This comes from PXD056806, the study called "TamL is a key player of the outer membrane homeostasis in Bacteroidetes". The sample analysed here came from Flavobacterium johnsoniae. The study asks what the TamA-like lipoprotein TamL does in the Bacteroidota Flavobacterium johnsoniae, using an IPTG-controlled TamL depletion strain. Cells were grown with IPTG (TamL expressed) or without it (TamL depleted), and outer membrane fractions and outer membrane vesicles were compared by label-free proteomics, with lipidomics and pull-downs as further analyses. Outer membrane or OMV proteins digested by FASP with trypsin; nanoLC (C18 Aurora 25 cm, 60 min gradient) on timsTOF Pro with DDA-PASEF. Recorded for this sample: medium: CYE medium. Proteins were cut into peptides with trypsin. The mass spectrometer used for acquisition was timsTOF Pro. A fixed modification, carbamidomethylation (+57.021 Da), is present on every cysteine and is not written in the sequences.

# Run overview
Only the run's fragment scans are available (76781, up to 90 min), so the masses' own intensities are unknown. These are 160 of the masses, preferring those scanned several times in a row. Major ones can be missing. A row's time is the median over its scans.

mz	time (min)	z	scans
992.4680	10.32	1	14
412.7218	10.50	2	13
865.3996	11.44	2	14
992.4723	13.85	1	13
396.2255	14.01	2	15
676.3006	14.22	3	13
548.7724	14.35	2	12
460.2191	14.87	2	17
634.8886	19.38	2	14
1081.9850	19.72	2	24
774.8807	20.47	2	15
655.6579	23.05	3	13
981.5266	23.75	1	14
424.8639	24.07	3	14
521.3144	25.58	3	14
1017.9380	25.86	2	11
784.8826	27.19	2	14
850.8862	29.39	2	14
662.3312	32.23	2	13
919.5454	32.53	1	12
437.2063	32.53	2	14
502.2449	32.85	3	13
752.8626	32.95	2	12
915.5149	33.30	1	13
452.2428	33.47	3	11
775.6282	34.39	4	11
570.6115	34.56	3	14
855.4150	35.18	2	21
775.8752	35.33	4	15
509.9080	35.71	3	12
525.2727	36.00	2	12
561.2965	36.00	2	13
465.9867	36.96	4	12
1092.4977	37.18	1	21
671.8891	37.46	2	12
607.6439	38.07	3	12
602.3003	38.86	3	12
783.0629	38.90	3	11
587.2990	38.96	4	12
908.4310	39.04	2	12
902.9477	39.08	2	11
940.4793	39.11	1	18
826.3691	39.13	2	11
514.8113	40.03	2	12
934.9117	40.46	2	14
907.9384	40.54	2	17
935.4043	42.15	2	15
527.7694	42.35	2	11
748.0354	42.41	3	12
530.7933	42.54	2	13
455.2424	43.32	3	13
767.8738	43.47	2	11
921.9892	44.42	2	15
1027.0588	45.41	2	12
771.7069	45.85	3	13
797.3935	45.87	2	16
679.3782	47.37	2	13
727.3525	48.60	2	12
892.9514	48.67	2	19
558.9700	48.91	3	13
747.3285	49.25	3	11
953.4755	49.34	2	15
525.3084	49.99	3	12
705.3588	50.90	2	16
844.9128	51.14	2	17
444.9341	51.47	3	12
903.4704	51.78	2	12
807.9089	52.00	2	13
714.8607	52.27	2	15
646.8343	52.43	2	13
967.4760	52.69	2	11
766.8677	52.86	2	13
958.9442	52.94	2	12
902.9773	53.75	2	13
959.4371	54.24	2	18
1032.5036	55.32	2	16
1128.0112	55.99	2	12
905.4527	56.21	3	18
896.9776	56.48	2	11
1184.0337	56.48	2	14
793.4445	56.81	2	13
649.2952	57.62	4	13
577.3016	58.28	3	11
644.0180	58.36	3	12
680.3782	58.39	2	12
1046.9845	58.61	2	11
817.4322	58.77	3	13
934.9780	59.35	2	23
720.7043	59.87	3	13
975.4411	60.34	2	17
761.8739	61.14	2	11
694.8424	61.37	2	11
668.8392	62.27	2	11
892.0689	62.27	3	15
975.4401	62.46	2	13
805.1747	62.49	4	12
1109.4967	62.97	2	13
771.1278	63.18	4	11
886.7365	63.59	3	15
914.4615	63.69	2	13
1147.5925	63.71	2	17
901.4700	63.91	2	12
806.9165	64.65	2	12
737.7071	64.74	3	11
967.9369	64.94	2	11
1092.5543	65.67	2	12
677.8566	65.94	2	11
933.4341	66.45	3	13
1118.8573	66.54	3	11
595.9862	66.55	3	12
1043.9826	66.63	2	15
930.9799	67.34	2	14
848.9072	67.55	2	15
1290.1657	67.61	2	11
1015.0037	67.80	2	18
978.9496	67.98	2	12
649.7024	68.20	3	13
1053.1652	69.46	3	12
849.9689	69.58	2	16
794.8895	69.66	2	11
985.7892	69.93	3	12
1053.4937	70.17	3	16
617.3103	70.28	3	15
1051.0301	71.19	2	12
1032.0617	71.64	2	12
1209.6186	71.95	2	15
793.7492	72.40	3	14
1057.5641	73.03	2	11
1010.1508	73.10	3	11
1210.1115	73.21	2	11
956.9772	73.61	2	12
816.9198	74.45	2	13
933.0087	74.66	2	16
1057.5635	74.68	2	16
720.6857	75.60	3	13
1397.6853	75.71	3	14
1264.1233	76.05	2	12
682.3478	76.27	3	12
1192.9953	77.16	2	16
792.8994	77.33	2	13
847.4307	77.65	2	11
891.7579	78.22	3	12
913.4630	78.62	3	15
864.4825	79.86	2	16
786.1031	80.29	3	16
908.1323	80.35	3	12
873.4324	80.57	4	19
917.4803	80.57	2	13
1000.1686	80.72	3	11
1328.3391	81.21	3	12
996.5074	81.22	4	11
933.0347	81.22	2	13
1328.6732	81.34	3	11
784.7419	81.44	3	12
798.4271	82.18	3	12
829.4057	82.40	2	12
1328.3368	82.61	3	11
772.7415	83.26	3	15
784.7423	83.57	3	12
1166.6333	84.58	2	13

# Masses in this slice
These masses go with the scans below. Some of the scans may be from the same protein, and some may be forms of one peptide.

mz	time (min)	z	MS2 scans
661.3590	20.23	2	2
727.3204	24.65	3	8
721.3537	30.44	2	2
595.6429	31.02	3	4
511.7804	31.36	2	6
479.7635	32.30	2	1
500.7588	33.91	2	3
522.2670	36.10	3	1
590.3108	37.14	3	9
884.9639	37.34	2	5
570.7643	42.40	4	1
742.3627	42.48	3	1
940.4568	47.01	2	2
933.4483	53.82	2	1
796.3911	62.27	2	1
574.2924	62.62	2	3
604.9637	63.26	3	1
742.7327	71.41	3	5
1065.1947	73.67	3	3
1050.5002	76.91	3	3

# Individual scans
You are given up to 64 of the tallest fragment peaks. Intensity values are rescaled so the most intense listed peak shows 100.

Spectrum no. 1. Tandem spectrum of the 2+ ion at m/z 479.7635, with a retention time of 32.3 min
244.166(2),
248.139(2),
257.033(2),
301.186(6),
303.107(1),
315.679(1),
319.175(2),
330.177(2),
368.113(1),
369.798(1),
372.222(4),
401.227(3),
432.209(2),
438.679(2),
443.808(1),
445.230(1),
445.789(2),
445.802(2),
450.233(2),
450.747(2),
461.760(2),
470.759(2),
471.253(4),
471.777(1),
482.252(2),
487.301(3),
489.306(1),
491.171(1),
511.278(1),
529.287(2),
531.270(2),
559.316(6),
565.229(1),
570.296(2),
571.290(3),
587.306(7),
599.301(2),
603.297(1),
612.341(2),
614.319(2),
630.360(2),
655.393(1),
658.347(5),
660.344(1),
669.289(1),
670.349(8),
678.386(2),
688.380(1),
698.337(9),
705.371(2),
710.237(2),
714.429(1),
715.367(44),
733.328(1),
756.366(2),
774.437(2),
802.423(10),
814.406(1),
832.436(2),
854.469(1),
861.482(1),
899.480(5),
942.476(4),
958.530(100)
Putative peptide: RPFWAGPK
Confidence in the match: highly likely, 90%
Alternative assignments: none in contention
Source protein: TonB-dependent siderophore receptor (Fjoh_2282, A5FHK9)
Ions assigned:
244.166(2) <y2>,
248.139(2) <n/a>,
257.033(2) <n/a>,
301.186(6) <y3>,
303.107(1) <n/a>,
315.679(1) <n/a>,
319.175(2) <n/a>,
330.177(2) <n/a>,
368.113(1) <n/a>,
369.798(1) <n/a>,
372.222(4) <y4>,
401.227(3) <b3>,
432.209(2) <n/a>,
438.679(2) <n/a>,
443.808(1) <n/a>,
445.230(1) <n/a>,
445.789(2) <n/a>,
445.802(2) <n/a>,
450.233(2) <n/a>,
450.747(2) <n/a>,
461.760(2) <n/a>,
470.759(2) <precursor-H2O 2+>,
471.253(4) <precursor-NH3 2+>,
471.777(1) <n/a>,
482.252(2) <n/a>,
487.301(3) <n/a>,
489.306(1) <n/a>,
491.171(1) <n/a>,
511.278(1) <n/a>,
529.287(2) <n/a>,
531.270(2) <n/a>,
559.316(6) <a4>,
565.229(1) <n/a>,
570.296(2) <n/a>,
571.290(3) <n/a>,
587.306(7) <b4>,
599.301(2) <n/a>,
603.297(1) <n/a>,
612.341(2) <n/a>,
614.319(2) <n/a>,
630.360(2) <n/a>,
655.393(1) <n/a>,
658.347(5) <b5>,
660.344(1) <n/a>,
669.289(1) <n/a>,
670.349(8) <n/a>,
678.386(2) <n/a>,
688.380(1) <n/a>,
698.337(9) <b6-NH3>,
705.371(2) <y6>,
710.237(2) <n/a>,
714.429(1) <n/a>,
715.367(44) <b6>,
733.328(1) <n/a>,
756.366(2) <n/a>,
774.437(2) <n/a>,
802.423(10) <y7>,
814.406(1) <n/a>,
832.436(2) <n/a>,
854.469(1) <n/a>,
861.482(1) <n/a>,
899.480(5) <n/a>,
942.476(4) <n/a>,
958.530(100) <precursor>

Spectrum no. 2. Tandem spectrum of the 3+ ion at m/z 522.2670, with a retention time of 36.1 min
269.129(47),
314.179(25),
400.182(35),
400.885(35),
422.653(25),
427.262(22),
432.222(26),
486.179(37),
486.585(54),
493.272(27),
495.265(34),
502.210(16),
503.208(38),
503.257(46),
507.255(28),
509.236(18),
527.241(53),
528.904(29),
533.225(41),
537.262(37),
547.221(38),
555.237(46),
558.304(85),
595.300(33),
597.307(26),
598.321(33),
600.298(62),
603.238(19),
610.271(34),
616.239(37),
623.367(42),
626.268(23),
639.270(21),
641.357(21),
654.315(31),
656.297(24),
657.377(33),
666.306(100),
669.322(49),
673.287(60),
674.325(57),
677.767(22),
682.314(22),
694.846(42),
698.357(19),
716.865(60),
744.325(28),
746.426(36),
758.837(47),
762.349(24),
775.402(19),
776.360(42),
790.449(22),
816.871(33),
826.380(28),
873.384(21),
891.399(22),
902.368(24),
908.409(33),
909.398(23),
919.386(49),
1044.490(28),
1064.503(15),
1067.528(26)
Putative peptide: KNALMVNQFQDEK
Confidence in the match: highly likely, 90%
Alternative assignments: none in contention
Source protein: Uncharacterized conserved protein, DUF58 family, contains vWF domain (SAMN05444388_10635, A0A1M7C4R7)
Ions assigned:
269.129(47) <n/a>,
314.179(25) <b3>,
400.182(35) <n/a>,
400.885(35) <n/a>,
422.653(25) <n/a>,
427.262(22) <b4>,
432.222(26) <n/a>,
486.179(37) <n/a>,
486.585(54) <n/a>,
493.272(27) <n/a>,
495.265(34) <n/a>,
502.210(16) <y4-NH3>,
503.208(38) <n/a>,
503.257(46) <n/a>,
507.255(28) <n/a>,
509.236(18) <n/a>,
527.241(53) <n/a>,
528.904(29) <n/a>,
533.225(41) <n/a>,
537.262(37) <n/a>,
547.221(38) <n/a>,
555.237(46) <n/a>,
558.304(85) <b5>,
595.300(33) <n/a>,
597.307(26) <n/a>,
598.321(33) <n/a>,
600.298(62) <n/a>,
603.238(19) <n/a>,
610.271(34) <n/a>,
616.239(37) <n/a>,
623.367(42) <n/a>,
626.268(23) <n/a>,
639.270(21) <n/a>,
641.357(21) <n/a>,
654.315(31) <n/a>,
656.297(24) <n/a>,
657.377(33) <b6>,
666.306(100) <y5>,
669.322(49) <n/a>,
673.287(60) <n/a>,
674.325(57) <n/a>,
677.767(22) <n/a>,
682.314(22) <n/a>,
694.846(42) <n/a>,
698.357(19) <n/a>,
716.865(60) <n/a>,
744.325(28) <n/a>,
746.426(36) <n/a>,
758.837(47) <n/a>,
762.349(24) <n/a>,
775.402(19) <n/a>,
776.360(42) <y6-H2O>,
790.449(22) <n/a>,
816.871(33) <n/a>,
826.380(28) <n/a>,
873.384(21) <n/a>,
891.399(22) <y7-NH3>,
902.368(24) <n/a>,
908.409(33) <y7>,
909.398(23) <n/a>,
919.386(49) <n/a>,
1044.490(28) <n/a>,
1064.503(15) <n/a>,
1067.528(26) <n/a>

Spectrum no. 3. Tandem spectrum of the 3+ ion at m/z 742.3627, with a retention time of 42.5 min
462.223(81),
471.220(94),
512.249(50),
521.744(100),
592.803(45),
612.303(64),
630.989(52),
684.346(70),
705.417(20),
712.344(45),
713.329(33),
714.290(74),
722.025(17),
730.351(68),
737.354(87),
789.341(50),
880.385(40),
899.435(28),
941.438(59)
Putative peptide: GLIVHQGTDDFTTQPTGN[-17.0265]AGGR
Confidence in the match: less likely, 25%
Alternative assignments: none in contention
Source protein: Superoxide dismutase [Cu-Zn] (SAMN05444388_102317, A0A1M6XA51), if the peptide is right
Ions assigned:
462.223(81) <y10-H2O 2+>,
471.220(94) <y10 2+>,
512.249(50) <n/a>,
521.744(100) <y11 2+>,
592.803(45) <n/a>,
612.303(64) <n/a>,
630.989(52) <n/a>,
684.346(70) <b13-H2O 2+>,
705.417(20) <b7>,
712.344(45) <y8>,
713.329(33) <n/a>,
714.290(74) <n/a>,
722.025(17) <n/a>,
730.351(68) <n/a>,
737.354(87) <n/a>,
789.341(50) <y16 2+>,
880.385(40) <n/a>,
899.435(28) <n/a>,
941.438(59) <y10>

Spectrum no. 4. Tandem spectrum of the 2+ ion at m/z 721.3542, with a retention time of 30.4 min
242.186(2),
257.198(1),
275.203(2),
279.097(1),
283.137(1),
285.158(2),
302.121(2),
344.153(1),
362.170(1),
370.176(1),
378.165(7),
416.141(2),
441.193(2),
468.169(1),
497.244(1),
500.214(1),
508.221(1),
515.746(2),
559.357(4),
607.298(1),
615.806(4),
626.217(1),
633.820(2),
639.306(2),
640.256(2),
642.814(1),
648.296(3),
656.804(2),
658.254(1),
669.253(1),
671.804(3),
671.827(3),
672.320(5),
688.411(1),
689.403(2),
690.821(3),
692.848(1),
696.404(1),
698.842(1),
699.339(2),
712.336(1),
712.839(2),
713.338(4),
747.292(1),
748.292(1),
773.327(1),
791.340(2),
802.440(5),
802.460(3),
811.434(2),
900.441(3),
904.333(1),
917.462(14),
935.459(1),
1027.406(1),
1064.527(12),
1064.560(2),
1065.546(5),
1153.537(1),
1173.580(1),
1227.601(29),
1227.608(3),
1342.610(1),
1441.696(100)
Putative peptide: VDYFDNEGNIKK
Confidence in the match: almost certain, 99%
Alternative assignments: none in contention
Source protein: TonB-dependent siderophore receptor (Fjoh_2282, A5FHK9)
Ions assigned:
242.186(2) <n/a>,
257.198(1) <y2-H2O>,
275.203(2) <y2>,
279.097(1) <n/a>,
283.137(1) <n/a>,
285.158(2) <n/a>,
302.121(2) <n/a>,
344.153(1) <n/a>,
362.170(1) <n/a>,
370.176(1) <n/a>,
378.165(7) <b3>,
416.141(2) <internal DNEG>,
441.193(2) <n/a>,
468.169(1) <n/a>,
497.244(1) <n/a>,
500.214(1) <n/a>,
508.221(1) <n/a>,
515.746(2) <n/a>,
559.357(4) <y5>,
607.298(1) <n/a>,
615.806(4) <n/a>,
626.217(1) <n/a>,
633.820(2) <n/a>,
639.306(2) <b11-H2O 2+>,
640.256(2) <b5>,
642.814(1) <n/a>,
648.296(3) <b11 2+>,
656.804(2) <n/a>,
658.254(1) <n/a>,
669.253(1) <n/a>,
671.804(3) <n/a>,
671.827(3) <y11 2+>,
672.320(5) <n/a>,
688.411(1) <y6>,
689.403(2) <n/a>,
690.821(3) <n/a>,
692.848(1) <n/a>,
696.404(1) <n/a>,
698.842(1) <n/a>,
699.339(2) <n/a>,
712.336(1) <precursor-H2O 2+>,
712.839(2) <precursor-NH3 2+>,
713.338(4) <precursor-NH3 2+ iso1>,
747.292(1) <n/a>,
748.292(1) <n/a>,
773.327(1) <n/a>,
791.340(2) <n/a>,
802.440(5) <y7>,
802.460(3) <n/a>,
811.434(2) <n/a>,
900.441(3) <y8-NH3>,
904.333(1) <n/a>,
917.462(14) <y8>,
935.459(1) <n/a>,
1027.406(1) <n/a>,
1064.527(12) <y9>,
1064.560(2) <n/a>,
1065.546(5) <n/a>,
1153.537(1) <n/a>,
1173.580(1) <n/a>,
1227.601(29) <y10>,
1227.608(3) <n/a>,
1342.610(1) <y11>,
1441.696(100) <precursor>

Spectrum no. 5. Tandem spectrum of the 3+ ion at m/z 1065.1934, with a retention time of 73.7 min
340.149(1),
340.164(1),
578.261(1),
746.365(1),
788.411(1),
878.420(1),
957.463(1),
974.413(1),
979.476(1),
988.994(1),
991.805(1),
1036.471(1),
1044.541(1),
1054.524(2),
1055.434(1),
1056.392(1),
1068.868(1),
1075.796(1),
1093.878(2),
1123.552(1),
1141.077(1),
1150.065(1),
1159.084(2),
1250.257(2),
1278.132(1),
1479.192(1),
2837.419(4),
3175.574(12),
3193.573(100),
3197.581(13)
Putative peptide: QLDPANSYNLSQTSVDKLLASAPGPDYNSK
Confidence in the match: about even, 60%
Alternative assignments: none in contention
Source protein: TonB-dependent siderophore receptor (Fjoh_2282, A5FHK9), if the peptide is right
Ions assigned:
340.149(1) <b3-NH3>,
340.164(1) <n/a>,
578.261(1) <n/a>,
746.365(1) <n/a>,
788.411(1) <y15 2+>,
878.420(1) <n/a>,
957.463(1) <n/a>,
974.413(1) <n/a>,
979.476(1) <b18-NH3 2+>,
988.994(1) <n/a>,
991.805(1) <n/a>,
1036.471(1) <n/a>,
1044.541(1) <b19 2+>,
1054.524(2) <n/a>,
1055.434(1) <n/a>,
1056.392(1) <n/a>,
1068.868(1) <n/a>,
1075.796(1) <n/a>,
1093.878(2) <n/a>,
1123.552(1) <b21 2+>,
1141.077(1) <n/a>,
1150.065(1) <b22-H2O 2+>,
1159.084(2) <b22 2+>,
1250.257(2) <n/a>,
1278.132(1) <y24 2+>,
1479.192(1) <n/a>,
2837.419(4) <y27>,
3175.574(12) <n/a>,
3193.573(100) <precursor>,
3197.581(13) <n/a>

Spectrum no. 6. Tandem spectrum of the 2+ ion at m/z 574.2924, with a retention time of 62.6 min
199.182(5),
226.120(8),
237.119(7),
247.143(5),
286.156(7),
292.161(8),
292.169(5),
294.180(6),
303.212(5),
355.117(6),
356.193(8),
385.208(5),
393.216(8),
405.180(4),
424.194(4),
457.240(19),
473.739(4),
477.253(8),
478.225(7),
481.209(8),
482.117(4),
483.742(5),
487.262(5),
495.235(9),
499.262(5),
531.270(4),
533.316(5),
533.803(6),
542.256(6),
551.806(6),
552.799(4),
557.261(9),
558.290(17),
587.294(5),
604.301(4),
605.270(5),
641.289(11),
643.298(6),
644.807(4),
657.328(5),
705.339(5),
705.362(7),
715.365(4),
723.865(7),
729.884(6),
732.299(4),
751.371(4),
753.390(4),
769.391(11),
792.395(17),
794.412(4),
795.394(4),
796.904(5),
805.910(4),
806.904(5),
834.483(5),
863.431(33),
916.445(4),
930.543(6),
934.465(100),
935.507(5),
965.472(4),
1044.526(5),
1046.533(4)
Putative peptide: NVAASFTYKF
Confidence in the match: almost certain, 99%
Alternative assignments: none in contention
Source protein: TonB-dependent siderophore receptor (Fjoh_2282, A5FHK9)
Ions assigned:
199.182(5) <n/a>,
226.120(8) <n/a>,
237.119(7) <n/a>,
247.143(5) <n/a>,
286.156(7) <n/a>,
292.161(8) <n/a>,
292.169(5) <n/a>,
294.180(6) <y2>,
303.212(5) <n/a>,
355.117(6) <n/a>,
356.193(8) <b4>,
385.208(5) <n/a>,
393.216(8) <internal TYK>,
405.180(4) <n/a>,
424.194(4) <n/a>,
457.240(19) <y3>,
473.739(4) <n/a>,
477.253(8) <n/a>,
478.225(7) <n/a>,
481.209(8) <n/a>,
482.117(4) <n/a>,
483.742(5) <n/a>,
487.262(5) <n/a>,
495.235(9) <n/a>,
499.262(5) <n/a>,
531.270(4) <n/a>,
533.316(5) <n/a>,
533.803(6) <n/a>,
542.256(6) <n/a>,
551.806(6) <n/a>,
552.799(4) <n/a>,
557.261(9) <n/a>,
558.290(17) <y4>,
587.294(5) <n/a>,
604.301(4) <n/a>,
605.270(5) <n/a>,
641.289(11) <n/a>,
643.298(6) <n/a>,
644.807(4) <n/a>,
657.328(5) <n/a>,
705.339(5) <n/a>,
705.362(7) <y5>,
715.365(4) <n/a>,
723.865(7) <n/a>,
729.884(6) <n/a>,
732.299(4) <n/a>,
751.371(4) <n/a>,
753.390(4) <n/a>,
769.391(11) <n/a>,
792.395(17) <y6>,
794.412(4) <n/a>,
795.394(4) <n/a>,
796.904(5) <n/a>,
805.910(4) <n/a>,
806.904(5) <n/a>,
834.483(5) <n/a>,
863.431(33) <y7>,
916.445(4) <y8-H2O>,
930.543(6) <n/a>,
934.465(100) <y8>,
935.507(5) <n/a>,
965.472(4) <b9-NH3>,
1044.526(5) <n/a>,
1046.533(4) <n/a>

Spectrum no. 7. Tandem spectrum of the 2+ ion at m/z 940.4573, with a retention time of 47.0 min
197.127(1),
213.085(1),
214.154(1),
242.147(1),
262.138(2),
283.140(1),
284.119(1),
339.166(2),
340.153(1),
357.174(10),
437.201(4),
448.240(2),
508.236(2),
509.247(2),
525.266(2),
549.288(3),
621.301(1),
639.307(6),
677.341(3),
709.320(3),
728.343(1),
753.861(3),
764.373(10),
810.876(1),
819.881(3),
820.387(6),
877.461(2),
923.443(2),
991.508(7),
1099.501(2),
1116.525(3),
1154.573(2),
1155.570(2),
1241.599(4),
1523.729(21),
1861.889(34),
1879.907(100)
Putative peptide: QLDPANSYNLSQTSVDK
Confidence in the match: almost certain, 99%
Alternative assignments: none in contention
Source protein: TonB-dependent siderophore receptor (Fjoh_2282, A5FHK9)
Ions assigned:
197.127(1) <n/a>,
213.085(1) <internal DP>,
214.154(1) <a2>,
242.147(1) <b2>,
262.138(2) <y2>,
283.140(1) <internal PAN>,
284.119(1) <n/a>,
339.166(2) <b3-H2O>,
340.153(1) <b3-NH3>,
357.174(10) <b3>,
437.201(4) <b4-NH3>,
448.240(2) <y4>,
508.236(2) <b5-NH3>,
509.247(2) <n/a>,
525.266(2) <b5>,
549.288(3) <y5>,
621.301(1) <y11 2+>,
639.307(6) <b6>,
677.341(3) <y6>,
709.320(3) <b7-NH3>,
728.343(1) <n/a>,
753.861(3) <y14-NH3 2+>,
764.373(10) <y7>,
810.876(1) <y15-H2O 2+>,
819.881(3) <y15 2+>,
820.387(6) <n/a>,
877.461(2) <y8>,
923.443(2) <n/a>,
991.508(7) <y9>,
1099.501(2) <b10-NH3>,
1116.525(3) <b10>,
1154.573(2) <y10>,
1155.570(2) <y10 iso1>,
1241.599(4) <y11>,
1523.729(21) <y14>,
1861.889(34) <n/a>,
1879.907(100) <precursor>

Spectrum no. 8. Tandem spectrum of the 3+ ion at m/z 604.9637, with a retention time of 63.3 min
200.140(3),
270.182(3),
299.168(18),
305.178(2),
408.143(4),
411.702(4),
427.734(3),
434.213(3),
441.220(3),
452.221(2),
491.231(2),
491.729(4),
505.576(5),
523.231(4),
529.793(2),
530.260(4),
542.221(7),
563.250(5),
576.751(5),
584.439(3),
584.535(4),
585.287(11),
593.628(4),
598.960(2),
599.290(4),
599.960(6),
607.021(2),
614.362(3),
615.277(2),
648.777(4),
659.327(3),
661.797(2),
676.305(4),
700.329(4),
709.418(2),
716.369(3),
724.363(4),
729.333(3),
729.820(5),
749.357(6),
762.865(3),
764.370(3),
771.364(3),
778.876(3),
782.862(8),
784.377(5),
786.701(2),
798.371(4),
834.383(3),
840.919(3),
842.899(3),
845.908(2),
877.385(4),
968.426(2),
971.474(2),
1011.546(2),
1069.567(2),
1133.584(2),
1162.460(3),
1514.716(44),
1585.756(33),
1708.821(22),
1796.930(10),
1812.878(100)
Putative peptide: no reliable match

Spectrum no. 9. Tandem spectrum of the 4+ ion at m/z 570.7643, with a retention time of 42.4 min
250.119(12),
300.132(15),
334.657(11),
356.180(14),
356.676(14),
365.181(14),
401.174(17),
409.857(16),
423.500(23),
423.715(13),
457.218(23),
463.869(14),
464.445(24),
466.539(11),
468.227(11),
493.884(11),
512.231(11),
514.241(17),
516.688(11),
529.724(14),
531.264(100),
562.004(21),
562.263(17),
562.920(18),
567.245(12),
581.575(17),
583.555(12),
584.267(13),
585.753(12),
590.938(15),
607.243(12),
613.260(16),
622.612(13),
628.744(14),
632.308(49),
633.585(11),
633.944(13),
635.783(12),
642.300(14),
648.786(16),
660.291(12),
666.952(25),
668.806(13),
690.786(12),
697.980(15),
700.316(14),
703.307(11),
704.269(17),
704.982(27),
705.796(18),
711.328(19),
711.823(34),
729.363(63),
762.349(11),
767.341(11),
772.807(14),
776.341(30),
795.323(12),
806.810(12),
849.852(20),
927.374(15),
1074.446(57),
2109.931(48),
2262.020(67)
Putative peptide: GLIVHQGTDDFTTQPTGNAGGR and a calcium ion in place of two protons (+37.947 Da), position not fixed by the fragments
Confidence in the match: about even, 40%
Alternative assignments: none in contention
Source protein: Superoxide dismutase [Cu-Zn] (SAMN05444388_102317, A0A1M6XA51), if the peptide is right
Ions assigned:
250.119(12) <n/a>,
300.132(15) <internal GNAG>,
334.657(11) <n/a>,
356.180(14) <y8-H2O 2+>,
356.676(14) <y8-NH3 2+>,
365.181(14) <y8 2+>,
401.174(17) <n/a>,
409.857(16) <n/a>,
423.500(23) <n/a>,
423.715(13) <n/a>,
457.218(23) <y5-NH3>,
463.869(14) <n/a>,
464.445(24) <n/a>,
466.539(11) <n/a>,
468.227(11) <n/a>,
493.884(11) <n/a>,
512.231(11) <n/a>,
514.241(17) <y6-NH3>,
516.688(11) <n/a>,
529.724(14) <n/a>,
531.264(100) <y6>,
562.004(21) <n/a>,
562.263(17) <n/a>,
562.920(18) <n/a>,
567.245(12) <n/a>,
581.575(17) <n/a>,
583.555(12) <n/a>,
584.267(13) <n/a>,
585.753(12) <n/a>,
590.938(15) <n/a>,
607.243(12) <n/a>,
613.260(16) <n/a>,
622.612(13) <n/a>,
628.744(14) <n/a>,
632.308(49) <y7>,
633.585(11) <n/a>,
633.944(13) <n/a>,
635.783(12) <n/a>,
642.300(14) <n/a>,
648.786(16) <n/a>,
660.291(12) <n/a>,
666.952(25) <n/a>,
668.806(13) <n/a>,
690.786(12) <n/a>,
697.980(15) <n/a>,
700.316(14) <n/a>,
703.307(11) <b13-H2O 2+>,
704.269(17) <n/a>,
704.982(27) <n/a>,
705.796(18) <n/a>,
711.328(19) <n/a>,
711.823(34) <n/a>,
729.363(63) <y8>,
762.349(11) <n/a>,
767.341(11) <b14-H2O 2+>,
772.807(14) <n/a>,
776.341(30) <b14 2+>,
795.323(12) <n/a>,
806.810(12) <n/a>,
849.852(20) <n/a>,
927.374(15) <n/a>,
1074.446(57) <b10>,
2109.931(48) <y20>,
2262.020(67) <n/a>

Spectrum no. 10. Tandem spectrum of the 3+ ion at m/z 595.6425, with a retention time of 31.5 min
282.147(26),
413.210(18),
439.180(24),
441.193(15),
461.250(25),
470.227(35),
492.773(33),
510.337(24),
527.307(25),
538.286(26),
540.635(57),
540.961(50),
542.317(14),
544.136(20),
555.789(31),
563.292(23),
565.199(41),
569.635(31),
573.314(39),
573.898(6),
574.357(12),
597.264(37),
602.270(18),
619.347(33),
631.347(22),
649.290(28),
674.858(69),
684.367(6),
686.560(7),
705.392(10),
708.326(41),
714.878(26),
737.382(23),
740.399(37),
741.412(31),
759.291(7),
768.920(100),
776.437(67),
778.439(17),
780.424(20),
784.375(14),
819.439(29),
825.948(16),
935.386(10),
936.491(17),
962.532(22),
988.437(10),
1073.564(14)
Putative peptide: M[+15.9949]TGLEPGVHAIHIHEK
Confidence in the match: almost certain, 99%
Alternative assignments: none in contention
Source protein: Superoxide dismutase [Cu-Zn] (SAMN05444388_102317, A0A1M6XA51)
Ions assigned:
282.147(26) <n/a>,
413.210(18) <y3>,
439.180(24) <n/a>,
441.193(15) <n/a>,
461.250(25) <n/a>,
470.227(35) <n/a>,
492.773(33) <y8 2+>,
510.337(24) <n/a>,
527.307(25) <n/a>,
538.286(26) <n/a>,
540.635(57) <n/a>,
540.961(50) <n/a>,
542.317(14) <y9 2+>,
544.136(20) <n/a>,
555.789(31) <n/a>,
563.292(23) <n/a>,
565.199(41) <n/a>,
569.635(31) <n/a>,
573.314(39) <n/a>,
573.898(6) <n/a>,
574.357(12) <n/a>,
597.264(37) <n/a>,
602.270(18) <n/a>,
619.347(33) <y11 2+>,
631.347(22) <n/a>,
649.290(28) <n/a>,
674.858(69) <y12-H2O 2+>,
684.367(6) <n/a>,
686.560(7) <n/a>,
705.392(10) <n/a>,
708.326(41) <n/a>,
714.878(26) <n/a>,
737.382(23) <b8-CH4SO>,
740.399(37) <y13 2+>,
741.412(31) <n/a>,
759.291(7) <n/a>,
768.920(100) <y14 2+>,
776.437(67) <y6>,
778.439(17) <n/a>,
780.424(20) <n/a>,
784.375(14) <n/a>,
819.439(29) <y15 2+>,
825.948(16) <n/a>,
935.386(10) <n/a>,
936.491(17) <n/a>,
962.532(22) <n/a>,
988.437(10) <n/a>,
1073.564(14) <n/a>

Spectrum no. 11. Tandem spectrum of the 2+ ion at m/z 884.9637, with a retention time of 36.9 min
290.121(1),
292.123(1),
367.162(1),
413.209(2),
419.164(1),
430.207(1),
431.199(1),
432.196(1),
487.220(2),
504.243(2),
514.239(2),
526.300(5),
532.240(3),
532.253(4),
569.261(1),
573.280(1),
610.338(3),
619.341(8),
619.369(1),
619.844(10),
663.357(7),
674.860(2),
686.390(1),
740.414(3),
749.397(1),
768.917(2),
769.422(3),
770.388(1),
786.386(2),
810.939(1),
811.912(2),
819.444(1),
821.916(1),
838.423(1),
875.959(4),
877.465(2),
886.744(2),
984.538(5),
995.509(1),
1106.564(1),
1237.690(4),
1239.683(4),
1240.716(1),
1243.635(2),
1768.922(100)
Relative to scan 10, the neutral mass is about 15.99 Da lighter. Shared peaks include scan 10's y3, y11 2+, y13 2+, y14 2+ and y15 2+.
Putative peptide: MTGLEPGVHAIHIHEK
Confidence in the match: almost certain, 99%
Alternative assignments: none in contention
Source protein: Superoxide dismutase [Cu-Zn] (SAMN05444388_102317, A0A1M6XA51)
Ions assigned:
290.121(1) <b3>,
292.123(1) <n/a>,
367.162(1) <n/a>,
413.209(2) <y3>,
419.164(1) <n/a>,
430.207(1) <n/a>,
431.199(1) <n/a>,
432.196(1) <n/a>,
487.220(2) <n/a>,
504.243(2) <n/a>,
514.239(2) <b5-H2O>,
526.300(5) <y4>,
532.240(3) <b5>,
532.253(4) <n/a>,
569.261(1) <n/a>,
573.280(1) <n/a>,
610.338(3) <y11-H2O 2+>,
619.341(8) <y11 2+>,
619.369(1) <n/a>,
619.844(10) <y11 2+ iso1>,
663.357(7) <y5>,
674.860(2) <y12-H2O 2+>,
686.390(1) <n/a>,
740.414(3) <y13 2+>,
749.397(1) <n/a>,
768.917(2) <y14 2+>,
769.422(3) <y14 2+ iso1>,
770.388(1) <n/a>,
786.386(2) <n/a>,
810.939(1) <y15-NH3 2+>,
811.912(2) <b15 2+>,
819.444(1) <y15 2+>,
821.916(1) <n/a>,
838.423(1) <n/a>,
875.959(4) <precursor-H2O 2+>,
877.465(2) <n/a>,
886.744(2) <n/a>,
984.538(5) <y8>,
995.509(1) <n/a>,
1106.564(1) <b11>,
1237.690(4) <y11>,
1239.683(4) <n/a>,
1240.716(1) <n/a>,
1243.635(2) <b12>,
1768.922(100) <precursor>

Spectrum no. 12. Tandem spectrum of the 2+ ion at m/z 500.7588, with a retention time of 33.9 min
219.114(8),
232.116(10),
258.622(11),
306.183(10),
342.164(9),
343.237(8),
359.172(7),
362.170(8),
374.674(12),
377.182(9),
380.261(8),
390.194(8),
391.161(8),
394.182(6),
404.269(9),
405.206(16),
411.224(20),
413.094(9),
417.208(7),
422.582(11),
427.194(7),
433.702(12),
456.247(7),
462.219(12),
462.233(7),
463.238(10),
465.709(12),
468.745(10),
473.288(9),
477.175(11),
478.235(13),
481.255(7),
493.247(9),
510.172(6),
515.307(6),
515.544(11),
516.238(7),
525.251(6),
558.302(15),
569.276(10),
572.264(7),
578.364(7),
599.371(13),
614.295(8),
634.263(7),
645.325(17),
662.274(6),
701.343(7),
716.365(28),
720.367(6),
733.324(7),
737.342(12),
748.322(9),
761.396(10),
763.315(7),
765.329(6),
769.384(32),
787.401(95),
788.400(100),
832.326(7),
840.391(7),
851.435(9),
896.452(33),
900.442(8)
Relative to scan 6, the neutral mass is about 147.07 Da lighter. Shifted by that mass: scan 6's y4 to 411.22 (y3 here), y5 to 558.30 (y4 here), y6 to 645.33 (y5 here), y7 to 716.37 (y6 here), y8 to 787.40 (y7 here).
Putative peptide: NVAASFTYK
Confidence in the match: almost certain, 99%
Alternative assignments: none in contention
Source protein: TonB-dependent siderophore receptor (Fjoh_2282, A5FHK9)
Ions assigned:
219.114(8) <n/a>,
232.116(10) <n/a>,
258.622(11) <n/a>,
306.183(10) <n/a>,
342.164(9) <n/a>,
343.237(8) <n/a>,
359.172(7) <n/a>,
362.170(8) <n/a>,
374.674(12) <n/a>,
377.182(9) <internal AASF>,
380.261(8) <n/a>,
390.194(8) <n/a>,
391.161(8) <n/a>,
394.182(6) <n/a>,
404.269(9) <n/a>,
405.206(16) <n/a>,
411.224(20) <y3>,
413.094(9) <n/a>,
417.208(7) <n/a>,
422.582(11) <n/a>,
427.194(7) <n/a>,
433.702(12) <n/a>,
456.247(7) <n/a>,
462.219(12) <n/a>,
462.233(7) <n/a>,
463.238(10) <n/a>,
465.709(12) <n/a>,
468.745(10) <n/a>,
473.288(9) <n/a>,
477.175(11) <n/a>,
478.235(13) <n/a>,
481.255(7) <n/a>,
493.247(9) <n/a>,
510.172(6) <n/a>,
515.307(6) <n/a>,
515.544(11) <n/a>,
516.238(7) <n/a>,
525.251(6) <n/a>,
558.302(15) <y4>,
569.276(10) <n/a>,
572.264(7) <n/a>,
578.364(7) <n/a>,
599.371(13) <n/a>,
614.295(8) <n/a>,
634.263(7) <n/a>,
645.325(17) <y5>,
662.274(6) <n/a>,
701.343(7) <n/a>,
716.365(28) <y6>,
720.367(6) <n/a>,
733.324(7) <n/a>,
737.342(12) <n/a>,
748.322(9) <n/a>,
761.396(10) <n/a>,
763.315(7) <n/a>,
765.329(6) <n/a>,
769.384(32) <y7-H2O>,
787.401(95) <y7>,
788.400(100) <n/a>,
832.326(7) <n/a>,
840.391(7) <n/a>,
851.435(9) <n/a>,
896.452(33) <n/a>,
900.442(8) <n/a>

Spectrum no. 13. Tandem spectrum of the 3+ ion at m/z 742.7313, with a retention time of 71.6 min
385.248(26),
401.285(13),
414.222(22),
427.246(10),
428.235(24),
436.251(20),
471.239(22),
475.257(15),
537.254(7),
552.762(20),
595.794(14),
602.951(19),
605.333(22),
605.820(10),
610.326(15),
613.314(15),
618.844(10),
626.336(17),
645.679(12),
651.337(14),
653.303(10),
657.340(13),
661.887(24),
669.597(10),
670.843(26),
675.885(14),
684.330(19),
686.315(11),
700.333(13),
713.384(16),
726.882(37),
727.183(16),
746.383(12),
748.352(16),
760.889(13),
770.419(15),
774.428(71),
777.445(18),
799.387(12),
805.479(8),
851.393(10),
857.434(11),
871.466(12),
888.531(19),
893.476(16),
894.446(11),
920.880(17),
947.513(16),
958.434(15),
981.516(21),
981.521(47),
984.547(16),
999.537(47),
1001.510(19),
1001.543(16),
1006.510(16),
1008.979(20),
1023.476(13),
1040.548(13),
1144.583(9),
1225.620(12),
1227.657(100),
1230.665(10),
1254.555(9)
Putative peptide: YGIHSVLTQPENLTLDAINK
Confidence in the match: highly likely, 90%
Alternative assignments: none in contention
Source protein: Uncharacterized conserved protein, DUF58 family, contains vWF domain (SAMN05444388_10635, A0A1M7C4R7)
Ions assigned:
385.248(26) <n/a>,
401.285(13) <n/a>,
414.222(22) <n/a>,
427.246(10) <n/a>,
428.235(24) <n/a>,
436.251(20) <n/a>,
471.239(22) <b4>,
475.257(15) <n/a>,
537.254(7) <n/a>,
552.762(20) <n/a>,
595.794(14) <n/a>,
602.951(19) <n/a>,
605.333(22) <y11-H2O 2+>,
605.820(10) <y11-NH3 2+>,
610.326(15) <n/a>,
613.314(15) <b11 2+>,
618.844(10) <n/a>,
626.336(17) <n/a>,
645.679(12) <n/a>,
651.337(14) <n/a>,
653.303(10) <n/a>,
657.340(13) <b6>,
661.887(24) <n/a>,
669.597(10) <n/a>,
670.843(26) <n/a>,
675.885(14) <n/a>,
684.330(19) <n/a>,
686.315(11) <n/a>,
700.333(13) <n/a>,
713.384(16) <n/a>,
726.882(37) <b13 2+>,
727.183(16) <n/a>,
746.383(12) <n/a>,
748.352(16) <n/a>,
760.889(13) <n/a>,
770.419(15) <b7>,
774.428(71) <y7>,
777.445(18) <n/a>,
799.387(12) <n/a>,
805.479(8) <n/a>,
851.393(10) <n/a>,
857.434(11) <n/a>,
871.466(12) <b8>,
888.531(19) <n/a>,
893.476(16) <n/a>,
894.446(11) <n/a>,
920.880(17) <n/a>,
947.513(16) <n/a>,
958.434(15) <n/a>,
981.516(21) <b9-H2O>,
981.521(47) <n/a>,
984.547(16) <y9-NH3>,
999.537(47) <b9>,
1001.510(19) <n/a>,
1001.543(16) <y9>,
1006.510(16) <n/a>,
1008.979(20) <n/a>,
1023.476(13) <n/a>,
1040.548(13) <b19 2+>,
1144.583(9) <n/a>,
1225.620(12) <b11>,
1227.657(100) <y11>,
1230.665(10) <n/a>,
1254.555(9) <n/a>

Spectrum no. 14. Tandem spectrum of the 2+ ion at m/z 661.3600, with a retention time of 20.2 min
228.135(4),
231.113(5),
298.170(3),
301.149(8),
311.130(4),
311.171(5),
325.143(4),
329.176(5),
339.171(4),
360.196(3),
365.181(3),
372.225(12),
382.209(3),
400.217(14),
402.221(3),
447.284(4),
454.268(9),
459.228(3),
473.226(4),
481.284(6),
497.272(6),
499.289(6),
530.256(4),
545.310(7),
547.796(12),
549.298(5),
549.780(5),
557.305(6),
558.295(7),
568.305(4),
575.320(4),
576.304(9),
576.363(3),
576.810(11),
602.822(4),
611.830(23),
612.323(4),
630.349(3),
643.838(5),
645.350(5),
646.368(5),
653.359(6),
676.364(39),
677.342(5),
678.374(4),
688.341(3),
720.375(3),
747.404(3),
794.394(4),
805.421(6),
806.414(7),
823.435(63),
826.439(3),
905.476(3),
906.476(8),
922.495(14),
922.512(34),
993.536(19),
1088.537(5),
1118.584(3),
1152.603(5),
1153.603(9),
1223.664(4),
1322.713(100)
Putative peptide: VAGTAVFTEKNGK
Confidence in the match: almost certain, 99%
Alternative assignments: none in contention
Source protein: Superoxide dismutase [Cu-Zn] (SAMN05444388_102317, A0A1M6XA51)
Ions assigned:
228.135(4) <b3>,
231.113(5) <n/a>,
298.170(3) <n/a>,
301.149(8) <y3-NH3>,
311.130(4) <n/a>,
311.171(5) <b4-H2O>,
325.143(4) <n/a>,
329.176(5) <b4>,
339.171(4) <n/a>,
360.196(3) <n/a>,
365.181(3) <n/a>,
372.225(12) <a5>,
382.209(3) <b5-H2O>,
400.217(14) <b5>,
402.221(3) <n/a>,
447.284(4) <n/a>,
454.268(9) <n/a>,
459.228(3) <n/a>,
473.226(4) <n/a>,
481.284(6) <b6-H2O>,
497.272(6) <y9 2+>,
499.289(6) <b6>,
530.256(4) <n/a>,
545.310(7) <n/a>,
547.796(12) <y10 2+>,
549.298(5) <n/a>,
549.780(5) <n/a>,
557.305(6) <y5-H2O>,
558.295(7) <y5-NH3>,
568.305(4) <n/a>,
575.320(4) <y5>,
576.304(9) <y11 2+>,
576.363(3) <n/a>,
576.810(11) <y11 2+ iso1>,
602.822(4) <y12-H2O 2+>,
611.830(23) <y12 2+>,
612.323(4) <n/a>,
630.349(3) <n/a>,
643.838(5) <n/a>,
645.350(5) <n/a>,
646.368(5) <b7>,
653.359(6) <n/a>,
676.364(39) <y6>,
677.342(5) <n/a>,
678.374(4) <n/a>,
688.341(3) <n/a>,
720.375(3) <n/a>,
747.404(3) <b8>,
794.394(4) <n/a>,
805.421(6) <y7-H2O>,
806.414(7) <y7-NH3>,
823.435(63) <y7>,
826.439(3) <n/a>,
905.476(3) <y8-NH3>,
906.476(8) <n/a>,
922.495(14) <y8>,
922.512(34) <n/a>,
993.536(19) <y9>,
1088.537(5) <n/a>,
1118.584(3) <b11>,
1152.603(5) <n/a>,
1153.603(9) <n/a>,
1223.664(4) <n/a>,
1322.713(100) <n/a>

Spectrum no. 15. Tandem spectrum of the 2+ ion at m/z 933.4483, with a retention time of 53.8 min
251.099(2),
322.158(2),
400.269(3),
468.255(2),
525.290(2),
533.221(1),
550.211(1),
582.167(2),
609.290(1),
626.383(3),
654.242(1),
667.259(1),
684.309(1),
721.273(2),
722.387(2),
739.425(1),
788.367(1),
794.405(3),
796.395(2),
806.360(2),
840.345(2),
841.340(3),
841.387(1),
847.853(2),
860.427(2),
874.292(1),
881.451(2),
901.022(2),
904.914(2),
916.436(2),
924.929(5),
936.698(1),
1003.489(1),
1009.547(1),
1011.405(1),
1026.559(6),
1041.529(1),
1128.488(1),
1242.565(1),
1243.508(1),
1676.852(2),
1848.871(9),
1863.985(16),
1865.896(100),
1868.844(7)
Putative peptide: DYFNGGWSTVNPQKPR
Confidence in the match: highly likely, 90%
Alternative assignments: none in contention
Source protein: TonB-dependent siderophore receptor (Fjoh_2282, A5FHK9)
Ions assigned:
251.099(2) <a2>,
322.158(2) <n/a>,
400.269(3) <y3>,
468.255(2) <n/a>,
525.290(2) <n/a>,
533.221(1) <n/a>,
550.211(1) <n/a>,
582.167(2) <n/a>,
609.290(1) <n/a>,
626.383(3) <n/a>,
654.242(1) <b6>,
667.259(1) <n/a>,
684.309(1) <n/a>,
721.273(2) <n/a>,
722.387(2) <y6-NH3>,
739.425(1) <y6>,
788.367(1) <n/a>,
794.405(3) <y14 2+>,
796.395(2) <n/a>,
806.360(2) <n/a>,
840.345(2) <b7>,
841.340(3) <n/a>,
841.387(1) <n/a>,
847.853(2) <n/a>,
860.427(2) <n/a>,
874.292(1) <n/a>,
881.451(2) <n/a>,
901.022(2) <n/a>,
904.914(2) <n/a>,
916.436(2) <n/a>,
924.929(5) <precursor-NH3 2+>,
936.698(1) <n/a>,
1003.489(1) <n/a>,
1009.547(1) <y9-NH3>,
1011.405(1) <n/a>,
1026.559(6) <y9>,
1041.529(1) <n/a>,
1128.488(1) <n/a>,
1242.565(1) <n/a>,
1243.508(1) <n/a>,
1676.852(2) <n/a>,
1848.871(9) <n/a>,
1863.985(16) <n/a>,
1865.896(100) <precursor>,
1868.844(7) <n/a>

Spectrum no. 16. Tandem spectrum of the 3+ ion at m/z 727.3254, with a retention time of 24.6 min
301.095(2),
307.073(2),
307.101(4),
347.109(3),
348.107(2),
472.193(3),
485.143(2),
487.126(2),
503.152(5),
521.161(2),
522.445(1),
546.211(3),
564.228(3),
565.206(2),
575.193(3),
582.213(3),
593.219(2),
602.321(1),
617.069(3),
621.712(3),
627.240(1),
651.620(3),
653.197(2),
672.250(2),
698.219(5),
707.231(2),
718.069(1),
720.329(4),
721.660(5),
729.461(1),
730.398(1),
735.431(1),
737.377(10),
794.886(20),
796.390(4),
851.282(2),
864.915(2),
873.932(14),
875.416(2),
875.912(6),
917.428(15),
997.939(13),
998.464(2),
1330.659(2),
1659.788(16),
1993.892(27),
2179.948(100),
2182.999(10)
Putative peptide: ADCSSADGSSAGGHWNPTFKK
Confidence in the match: highly likely, 90%
Alternative assignments: none in contention
Source protein: Superoxide dismutase [Cu-Zn] (SAMN05444388_102317, A0A1M6XA51)
Ions assigned:
301.095(2) <n/a>,
307.073(2) <n/a>,
307.101(4) <n/a>,
347.109(3) <b3>,
348.107(2) <n/a>,
472.193(3) <n/a>,
485.143(2) <n/a>,
487.126(2) <n/a>,
503.152(5) <b5-H2O>,
521.161(2) <b5>,
522.445(1) <n/a>,
546.211(3) <n/a>,
564.228(3) <n/a>,
565.206(2) <n/a>,
575.193(3) <n/a>,
582.213(3) <n/a>,
593.219(2) <n/a>,
602.321(1) <n/a>,
617.069(3) <n/a>,
621.712(3) <n/a>,
627.240(1) <n/a>,
651.620(3) <n/a>,
653.197(2) <n/a>,
672.250(2) <n/a>,
698.219(5) <n/a>,
707.231(2) <b7>,
718.069(1) <n/a>,
720.329(4) <n/a>,
721.660(5) <n/a>,
729.461(1) <n/a>,
730.398(1) <n/a>,
735.431(1) <n/a>,
737.377(10) <y14 2+>,
794.886(20) <y15 2+>,
796.390(4) <n/a>,
851.282(2) <b9>,
864.915(2) <y17-H2O 2+>,
873.932(14) <n/a>,
875.416(2) <n/a>,
875.912(6) <n/a>,
917.428(15) <y18 2+>,
997.939(13) <n/a>,
998.464(2) <n/a>,
1330.659(2) <n/a>,
1659.788(16) <y16>,
1993.892(27) <y19>,
2179.948(100) <precursor>,
2182.999(10) <n/a>

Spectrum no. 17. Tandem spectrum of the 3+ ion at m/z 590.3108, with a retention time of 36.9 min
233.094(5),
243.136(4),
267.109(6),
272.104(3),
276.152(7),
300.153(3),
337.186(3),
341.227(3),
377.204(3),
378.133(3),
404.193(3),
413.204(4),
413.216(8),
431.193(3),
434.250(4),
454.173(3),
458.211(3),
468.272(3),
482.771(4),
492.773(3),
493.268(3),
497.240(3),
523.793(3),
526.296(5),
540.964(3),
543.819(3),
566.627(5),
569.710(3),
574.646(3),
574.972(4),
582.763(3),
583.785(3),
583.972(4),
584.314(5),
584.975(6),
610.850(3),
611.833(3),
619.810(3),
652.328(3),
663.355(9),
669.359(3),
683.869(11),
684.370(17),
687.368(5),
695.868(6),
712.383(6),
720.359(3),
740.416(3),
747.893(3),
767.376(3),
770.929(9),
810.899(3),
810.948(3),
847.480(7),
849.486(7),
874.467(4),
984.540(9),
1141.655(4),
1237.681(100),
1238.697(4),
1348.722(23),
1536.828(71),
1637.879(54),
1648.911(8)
The same neutral mass as scan 11, in a different charge state and at about the same time. The peaks in common include that scan's y3, y4, y5, y8, y11 and y13 2+.
Putative peptide: MTGLEPGVHAIHIHEK
Confidence in the match: almost certain, 99%
Alternative assignments: none in contention
Source protein: Superoxide dismutase [Cu-Zn] (SAMN05444388_102317, A0A1M6XA51)
Ions assigned:
233.094(5) <b2>,
243.136(4) <internal LE>,
267.109(6) <internal HE>,
272.104(3) <b3-H2O>,
276.152(7) <y2>,
300.153(3) <internal GLE>,
337.186(3) <n/a>,
341.227(3) <n/a>,
377.204(3) <n/a>,
378.133(3) <n/a>,
404.193(3) <n/a>,
413.204(4) <n/a>,
413.216(8) <y3>,
431.193(3) <n/a>,
434.250(4) <n/a>,
454.173(3) <n/a>,
458.211(3) <n/a>,
468.272(3) <n/a>,
482.771(4) <n/a>,
492.773(3) <y8 2+>,
493.268(3) <n/a>,
497.240(3) <b10 2+>,
523.793(3) <n/a>,
526.296(5) <y4>,
540.964(3) <n/a>,
543.819(3) <n/a>,
566.627(5) <n/a>,
569.710(3) <n/a>,
574.646(3) <n/a>,
574.972(4) <n/a>,
582.763(3) <n/a>,
583.785(3) <n/a>,
583.972(4) <n/a>,
584.314(5) <precursor-H2O 3+>,
584.975(6) <n/a>,
610.850(3) <n/a>,
611.833(3) <n/a>,
619.810(3) <n/a>,
652.328(3) <n/a>,
663.355(9) <y5>,
669.359(3) <n/a>,
683.869(11) <y12 2+>,
684.370(17) <y12 2+ iso1>,
687.368(5) <n/a>,
695.868(6) <n/a>,
712.383(6) <n/a>,
720.359(3) <n/a>,
740.416(3) <y13 2+>,
747.893(3) <n/a>,
767.376(3) <b8-H2O>,
770.929(9) <n/a>,
810.899(3) <n/a>,
810.948(3) <n/a>,
847.480(7) <y7>,
849.486(7) <n/a>,
874.467(4) <n/a>,
984.540(9) <y8>,
1141.655(4) <n/a>,
1237.681(100) <y11>,
1238.697(4) <n/a>,
1348.722(23) <y12-H2O>,
1536.828(71) <y14>,
1637.879(54) <y15>,
1648.911(8) <n/a>

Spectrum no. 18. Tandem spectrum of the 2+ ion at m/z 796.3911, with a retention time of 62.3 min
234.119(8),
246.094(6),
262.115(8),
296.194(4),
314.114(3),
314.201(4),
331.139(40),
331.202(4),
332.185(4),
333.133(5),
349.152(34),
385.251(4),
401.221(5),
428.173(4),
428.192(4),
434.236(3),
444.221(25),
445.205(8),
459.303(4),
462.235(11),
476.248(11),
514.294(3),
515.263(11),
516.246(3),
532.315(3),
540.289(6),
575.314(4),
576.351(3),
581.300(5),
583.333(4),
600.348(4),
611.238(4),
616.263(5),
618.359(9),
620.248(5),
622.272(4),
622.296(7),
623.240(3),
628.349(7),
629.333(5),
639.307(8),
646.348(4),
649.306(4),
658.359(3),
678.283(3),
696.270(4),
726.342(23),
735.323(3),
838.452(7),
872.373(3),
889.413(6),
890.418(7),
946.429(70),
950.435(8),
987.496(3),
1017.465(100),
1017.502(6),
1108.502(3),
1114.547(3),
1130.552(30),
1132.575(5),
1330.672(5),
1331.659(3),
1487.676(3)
Putative peptide: NFSIIAGYSYNQSK
Confidence in the match: almost certain, 99%
Alternative assignments: none in contention
Source protein: TonB-dependent siderophore receptor (Fjoh_2282, A5FHK9)
Ions assigned:
234.119(8) <n/a>,
246.094(6) <n/a>,
262.115(8) <b2>,
296.194(4) <n/a>,
314.114(3) <n/a>,
314.201(4) <n/a>,
331.139(40) <b3-H2O>,
331.202(4) <n/a>,
332.185(4) <n/a>,
333.133(5) <n/a>,
349.152(34) <b3>,
385.251(4) <n/a>,
401.221(5) <n/a>,
428.173(4) <n/a>,
428.192(4) <n/a>,
434.236(3) <n/a>,
444.221(25) <b4-H2O>,
445.205(8) <y7 2+>,
459.303(4) <n/a>,
462.235(11) <b4>,
476.248(11) <y4>,
514.294(3) <n/a>,
515.263(11) <n/a>,
516.246(3) <n/a>,
532.315(3) <n/a>,
540.289(6) <n/a>,
575.314(4) <b5>,
576.351(3) <n/a>,
581.300(5) <n/a>,
583.333(4) <n/a>,
600.348(4) <n/a>,
611.238(4) <n/a>,
616.263(5) <n/a>,
618.359(9) <a6>,
620.248(5) <n/a>,
622.272(4) <n/a>,
622.296(7) <n/a>,
623.240(3) <n/a>,
628.349(7) <b6-H2O>,
629.333(5) <b6-NH3>,
639.307(8) <y5>,
646.348(4) <b6>,
649.306(4) <n/a>,
658.359(3) <n/a>,
678.283(3) <n/a>,
696.270(4) <n/a>,
726.342(23) <y6>,
735.323(3) <n/a>,
838.452(7) <n/a>,
872.373(3) <y7-NH3>,
889.413(6) <y7>,
890.418(7) <n/a>,
946.429(70) <y8>,
950.435(8) <n/a>,
987.496(3) <n/a>,
1017.465(100) <y9>,
1017.502(6) <n/a>,
1108.502(3) <n/a>,
1114.547(3) <n/a>,
1130.552(30) <y10>,
1132.575(5) <n/a>,
1330.672(5) <y12>,
1331.659(3) <n/a>,
1487.676(3) <n/a>

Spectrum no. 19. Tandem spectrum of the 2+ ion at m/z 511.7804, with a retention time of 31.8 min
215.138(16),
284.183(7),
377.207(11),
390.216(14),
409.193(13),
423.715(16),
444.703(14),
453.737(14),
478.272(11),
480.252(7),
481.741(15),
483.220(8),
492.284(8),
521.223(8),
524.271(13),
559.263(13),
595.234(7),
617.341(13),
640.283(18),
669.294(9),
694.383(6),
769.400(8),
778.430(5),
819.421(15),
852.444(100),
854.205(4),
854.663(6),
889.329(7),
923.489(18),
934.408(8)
Against scan 14, the neutral mass is about 299.16 Da lighter. Moved by the same mass: scan 14's y6 to 377.21 (y3 here), y7 to 524.27 (y4 here), y9 to 694.38 (y6 here).
Putative peptide: VAGTAVFTEK
Confidence in the match: almost certain, 99%
Alternative assignments: none in contention
Source protein: Superoxide dismutase [Cu-Zn] (SAMN05444388_102317, A0A1M6XA51)
Ions assigned:
215.138(16) <n/a>,
284.183(7) <n/a>,
377.207(11) <y3>,
390.216(14) <n/a>,
409.193(13) <n/a>,
423.715(16) <n/a>,
444.703(14) <n/a>,
453.737(14) <y9-NH3 2+>,
478.272(11) <n/a>,
480.252(7) <n/a>,
481.741(15) <n/a>,
483.220(8) <n/a>,
492.284(8) <n/a>,
521.223(8) <n/a>,
524.271(13) <y4>,
559.263(13) <n/a>,
595.234(7) <n/a>,
617.341(13) <n/a>,
640.283(18) <n/a>,
669.294(9) <n/a>,
694.383(6) <y6>,
769.400(8) <n/a>,
778.430(5) <n/a>,
819.421(15) <n/a>,
852.444(100) <y8>,
854.205(4) <n/a>,
854.663(6) <n/a>,
889.329(7) <n/a>,
923.489(18) <y9>,
934.408(8) <n/a>

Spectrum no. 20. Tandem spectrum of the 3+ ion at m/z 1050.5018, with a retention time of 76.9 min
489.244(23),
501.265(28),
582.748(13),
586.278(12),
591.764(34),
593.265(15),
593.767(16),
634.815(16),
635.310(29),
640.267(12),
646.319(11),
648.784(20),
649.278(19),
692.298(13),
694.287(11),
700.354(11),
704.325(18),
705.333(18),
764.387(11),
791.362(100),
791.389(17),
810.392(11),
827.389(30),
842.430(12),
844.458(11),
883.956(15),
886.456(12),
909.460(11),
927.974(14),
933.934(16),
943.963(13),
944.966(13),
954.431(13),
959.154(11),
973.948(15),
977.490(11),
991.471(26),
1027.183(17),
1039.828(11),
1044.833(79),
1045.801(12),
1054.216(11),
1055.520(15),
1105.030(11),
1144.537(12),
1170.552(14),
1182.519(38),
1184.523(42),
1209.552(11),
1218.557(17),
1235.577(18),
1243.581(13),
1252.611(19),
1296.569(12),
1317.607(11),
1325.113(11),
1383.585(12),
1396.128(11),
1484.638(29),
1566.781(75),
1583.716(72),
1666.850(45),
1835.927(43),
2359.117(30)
Putative peptide: VTAAASYYDINVANLVTSNPMYSSQGGEAR
Confidence in the match: highly likely, 90%
Alternative assignments: none in contention
Source protein: TonB-dependent siderophore receptor (Fjoh_2282, A5FHK9)
Ions assigned:
489.244(23) <y5>,
501.265(28) <b6>,
582.748(13) <y11-H2O 2+>,
586.278(12) <n/a>,
591.764(34) <y11 2+>,
593.265(15) <n/a>,
593.767(16) <n/a>,
634.815(16) <n/a>,
635.310(29) <n/a>,
640.267(12) <y12-NH3 2+>,
646.319(11) <b7-H2O>,
648.784(20) <y12 2+>,
649.278(19) <n/a>,
692.298(13) <y13 2+>,
694.287(11) <internal PMYSSQ>,
700.354(11) <n/a>,
704.325(18) <y7>,
705.333(18) <n/a>,
764.387(11) <n/a>,
791.362(100) <y8>,
791.389(17) <n/a>,
810.392(11) <n/a>,
827.389(30) <b8>,
842.430(12) <n/a>,
844.458(11) <n/a>,
883.956(15) <n/a>,
886.456(12) <n/a>,
909.460(11) <n/a>,
927.974(14) <n/a>,
933.934(16) <n/a>,
943.963(13) <n/a>,
944.966(13) <n/a>,
954.431(13) <y9>,
959.154(11) <n/a>,
973.948(15) <n/a>,
977.490(11) <n/a>,
991.471(26) <n/a>,
1027.183(17) <n/a>,
1039.828(11) <n/a>,
1044.833(79) <precursor-NH3 3+>,
1045.801(12) <n/a>,
1054.216(11) <n/a>,
1055.520(15) <n/a>,
1105.030(11) <n/a>,
1144.537(12) <n/a>,
1170.552(14) <n/a>,
1182.519(38) <y11>,
1184.523(42) <n/a>,
1209.552(11) <n/a>,
1218.557(17) <n/a>,
1235.577(18) <n/a>,
1243.581(13) <y23 2+>,
1252.611(19) <n/a>,
1296.569(12) <y12>,
1317.607(11) <n/a>,
1325.113(11) <y24 2+>,
1383.585(12) <y13>,
1396.128(11) <n/a>,
1484.638(29) <y14>,
1566.781(75) <b15>,
1583.716(72) <y15>,
1666.850(45) <n/a>,
1835.927(43) <b18-H2O>,
2359.117(30) <b22>

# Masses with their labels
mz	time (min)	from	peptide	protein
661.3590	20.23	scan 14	VAGTAVFTEKNGK	Superoxide dismutase [Cu-Zn] (A0A1M6XA51)
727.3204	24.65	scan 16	ADCSSADGSSAGGHWNPTFKK	Superoxide dismutase [Cu-Zn] (A0A1M6XA51)
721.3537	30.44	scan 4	VDYFDNEGNIKK	TonB-dependent siderophore receptor (A5FHK9)
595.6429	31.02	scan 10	M[+15.9949]TGLEPGVHAIHIHEK	Superoxide dismutase [Cu-Zn] (A0A1M6XA51)
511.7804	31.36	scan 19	VAGTAVFTEK	Superoxide dismutase [Cu-Zn] (A0A1M6XA51)
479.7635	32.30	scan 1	RPFWAGPK	TonB-dependent siderophore receptor (A5FHK9)
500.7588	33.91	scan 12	NVAASFTYK	TonB-dependent siderophore receptor (A5FHK9)
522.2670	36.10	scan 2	KNALMVNQFQDEK	Uncharacterized conserved protein, DUF58 family, contains vWF domain (A0A1M7C4R7)
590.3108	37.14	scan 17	MTGLEPGVHAIHIHEK	Superoxide dismutase [Cu-Zn] (A0A1M6XA51)
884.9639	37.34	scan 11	MTGLEPGVHAIHIHEK	Superoxide dismutase [Cu-Zn] (A0A1M6XA51)
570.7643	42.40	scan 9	GLIVHQGTDDFTTQPTGNAGGR and a calcium ion in place of two protons (+37.947 Da), position not fixed by the fragments (only a guess)	Superoxide dismutase [Cu-Zn] (A0A1M6XA51), if the peptide is right
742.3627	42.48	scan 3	GLIVHQGTDDFTTQPTGN[-17.0265]AGGR (only a guess)	Superoxide dismutase [Cu-Zn] (A0A1M6XA51), if the peptide is right
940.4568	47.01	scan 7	QLDPANSYNLSQTSVDK	TonB-dependent siderophore receptor (A5FHK9)
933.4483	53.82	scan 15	DYFNGGWSTVNPQKPR	TonB-dependent siderophore receptor (A5FHK9)
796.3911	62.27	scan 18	NFSIIAGYSYNQSK	TonB-dependent siderophore receptor (A5FHK9)
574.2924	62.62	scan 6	NVAASFTYKF	TonB-dependent siderophore receptor (A5FHK9)
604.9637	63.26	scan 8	unlabelled	-
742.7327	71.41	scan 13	YGIHSVLTQPENLTLDAINK	Uncharacterized conserved protein, DUF58 family, contains vWF domain (A0A1M7C4R7)
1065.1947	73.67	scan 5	QLDPANSYNLSQTSVDKLLASAPGPDYNSK (uncertain)	TonB-dependent siderophore receptor (A5FHK9), if the peptide is right
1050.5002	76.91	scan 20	VTAAASYYDINVANLVTSNPMYSSQGGEAR	TonB-dependent siderophore receptor (A5FHK9)

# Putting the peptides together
- Scans 1, 4, 6, 7, 12, 15, 18 and 20: 8 peptides of TonB-dependent siderophore receptor (Fjoh_2282, A5FHK9). These scans cover residues 487-503, 542-553, 630-659, 674-687, 703-710 and 784-809 of its 809 residues. Scan 5 may belong here too.
- Scans 2 and 13: 2 peptides of Uncharacterized conserved protein, DUF58 family, contains vWF domain (SAMN05444388_10635, A0A1M7C4R7). These scans cover residues 224-236 and 414-433 of its 443 residues.
- Scans 10, 11, 14, 16, 17 and 19: 4 peptides of Superoxide dismutase [Cu-Zn] (SAMN05444388_102317, A0A1M6XA51). These scans cover residues 42-54 and 61-97 of its 175 residues. Scans 3 and 9 may belong here too.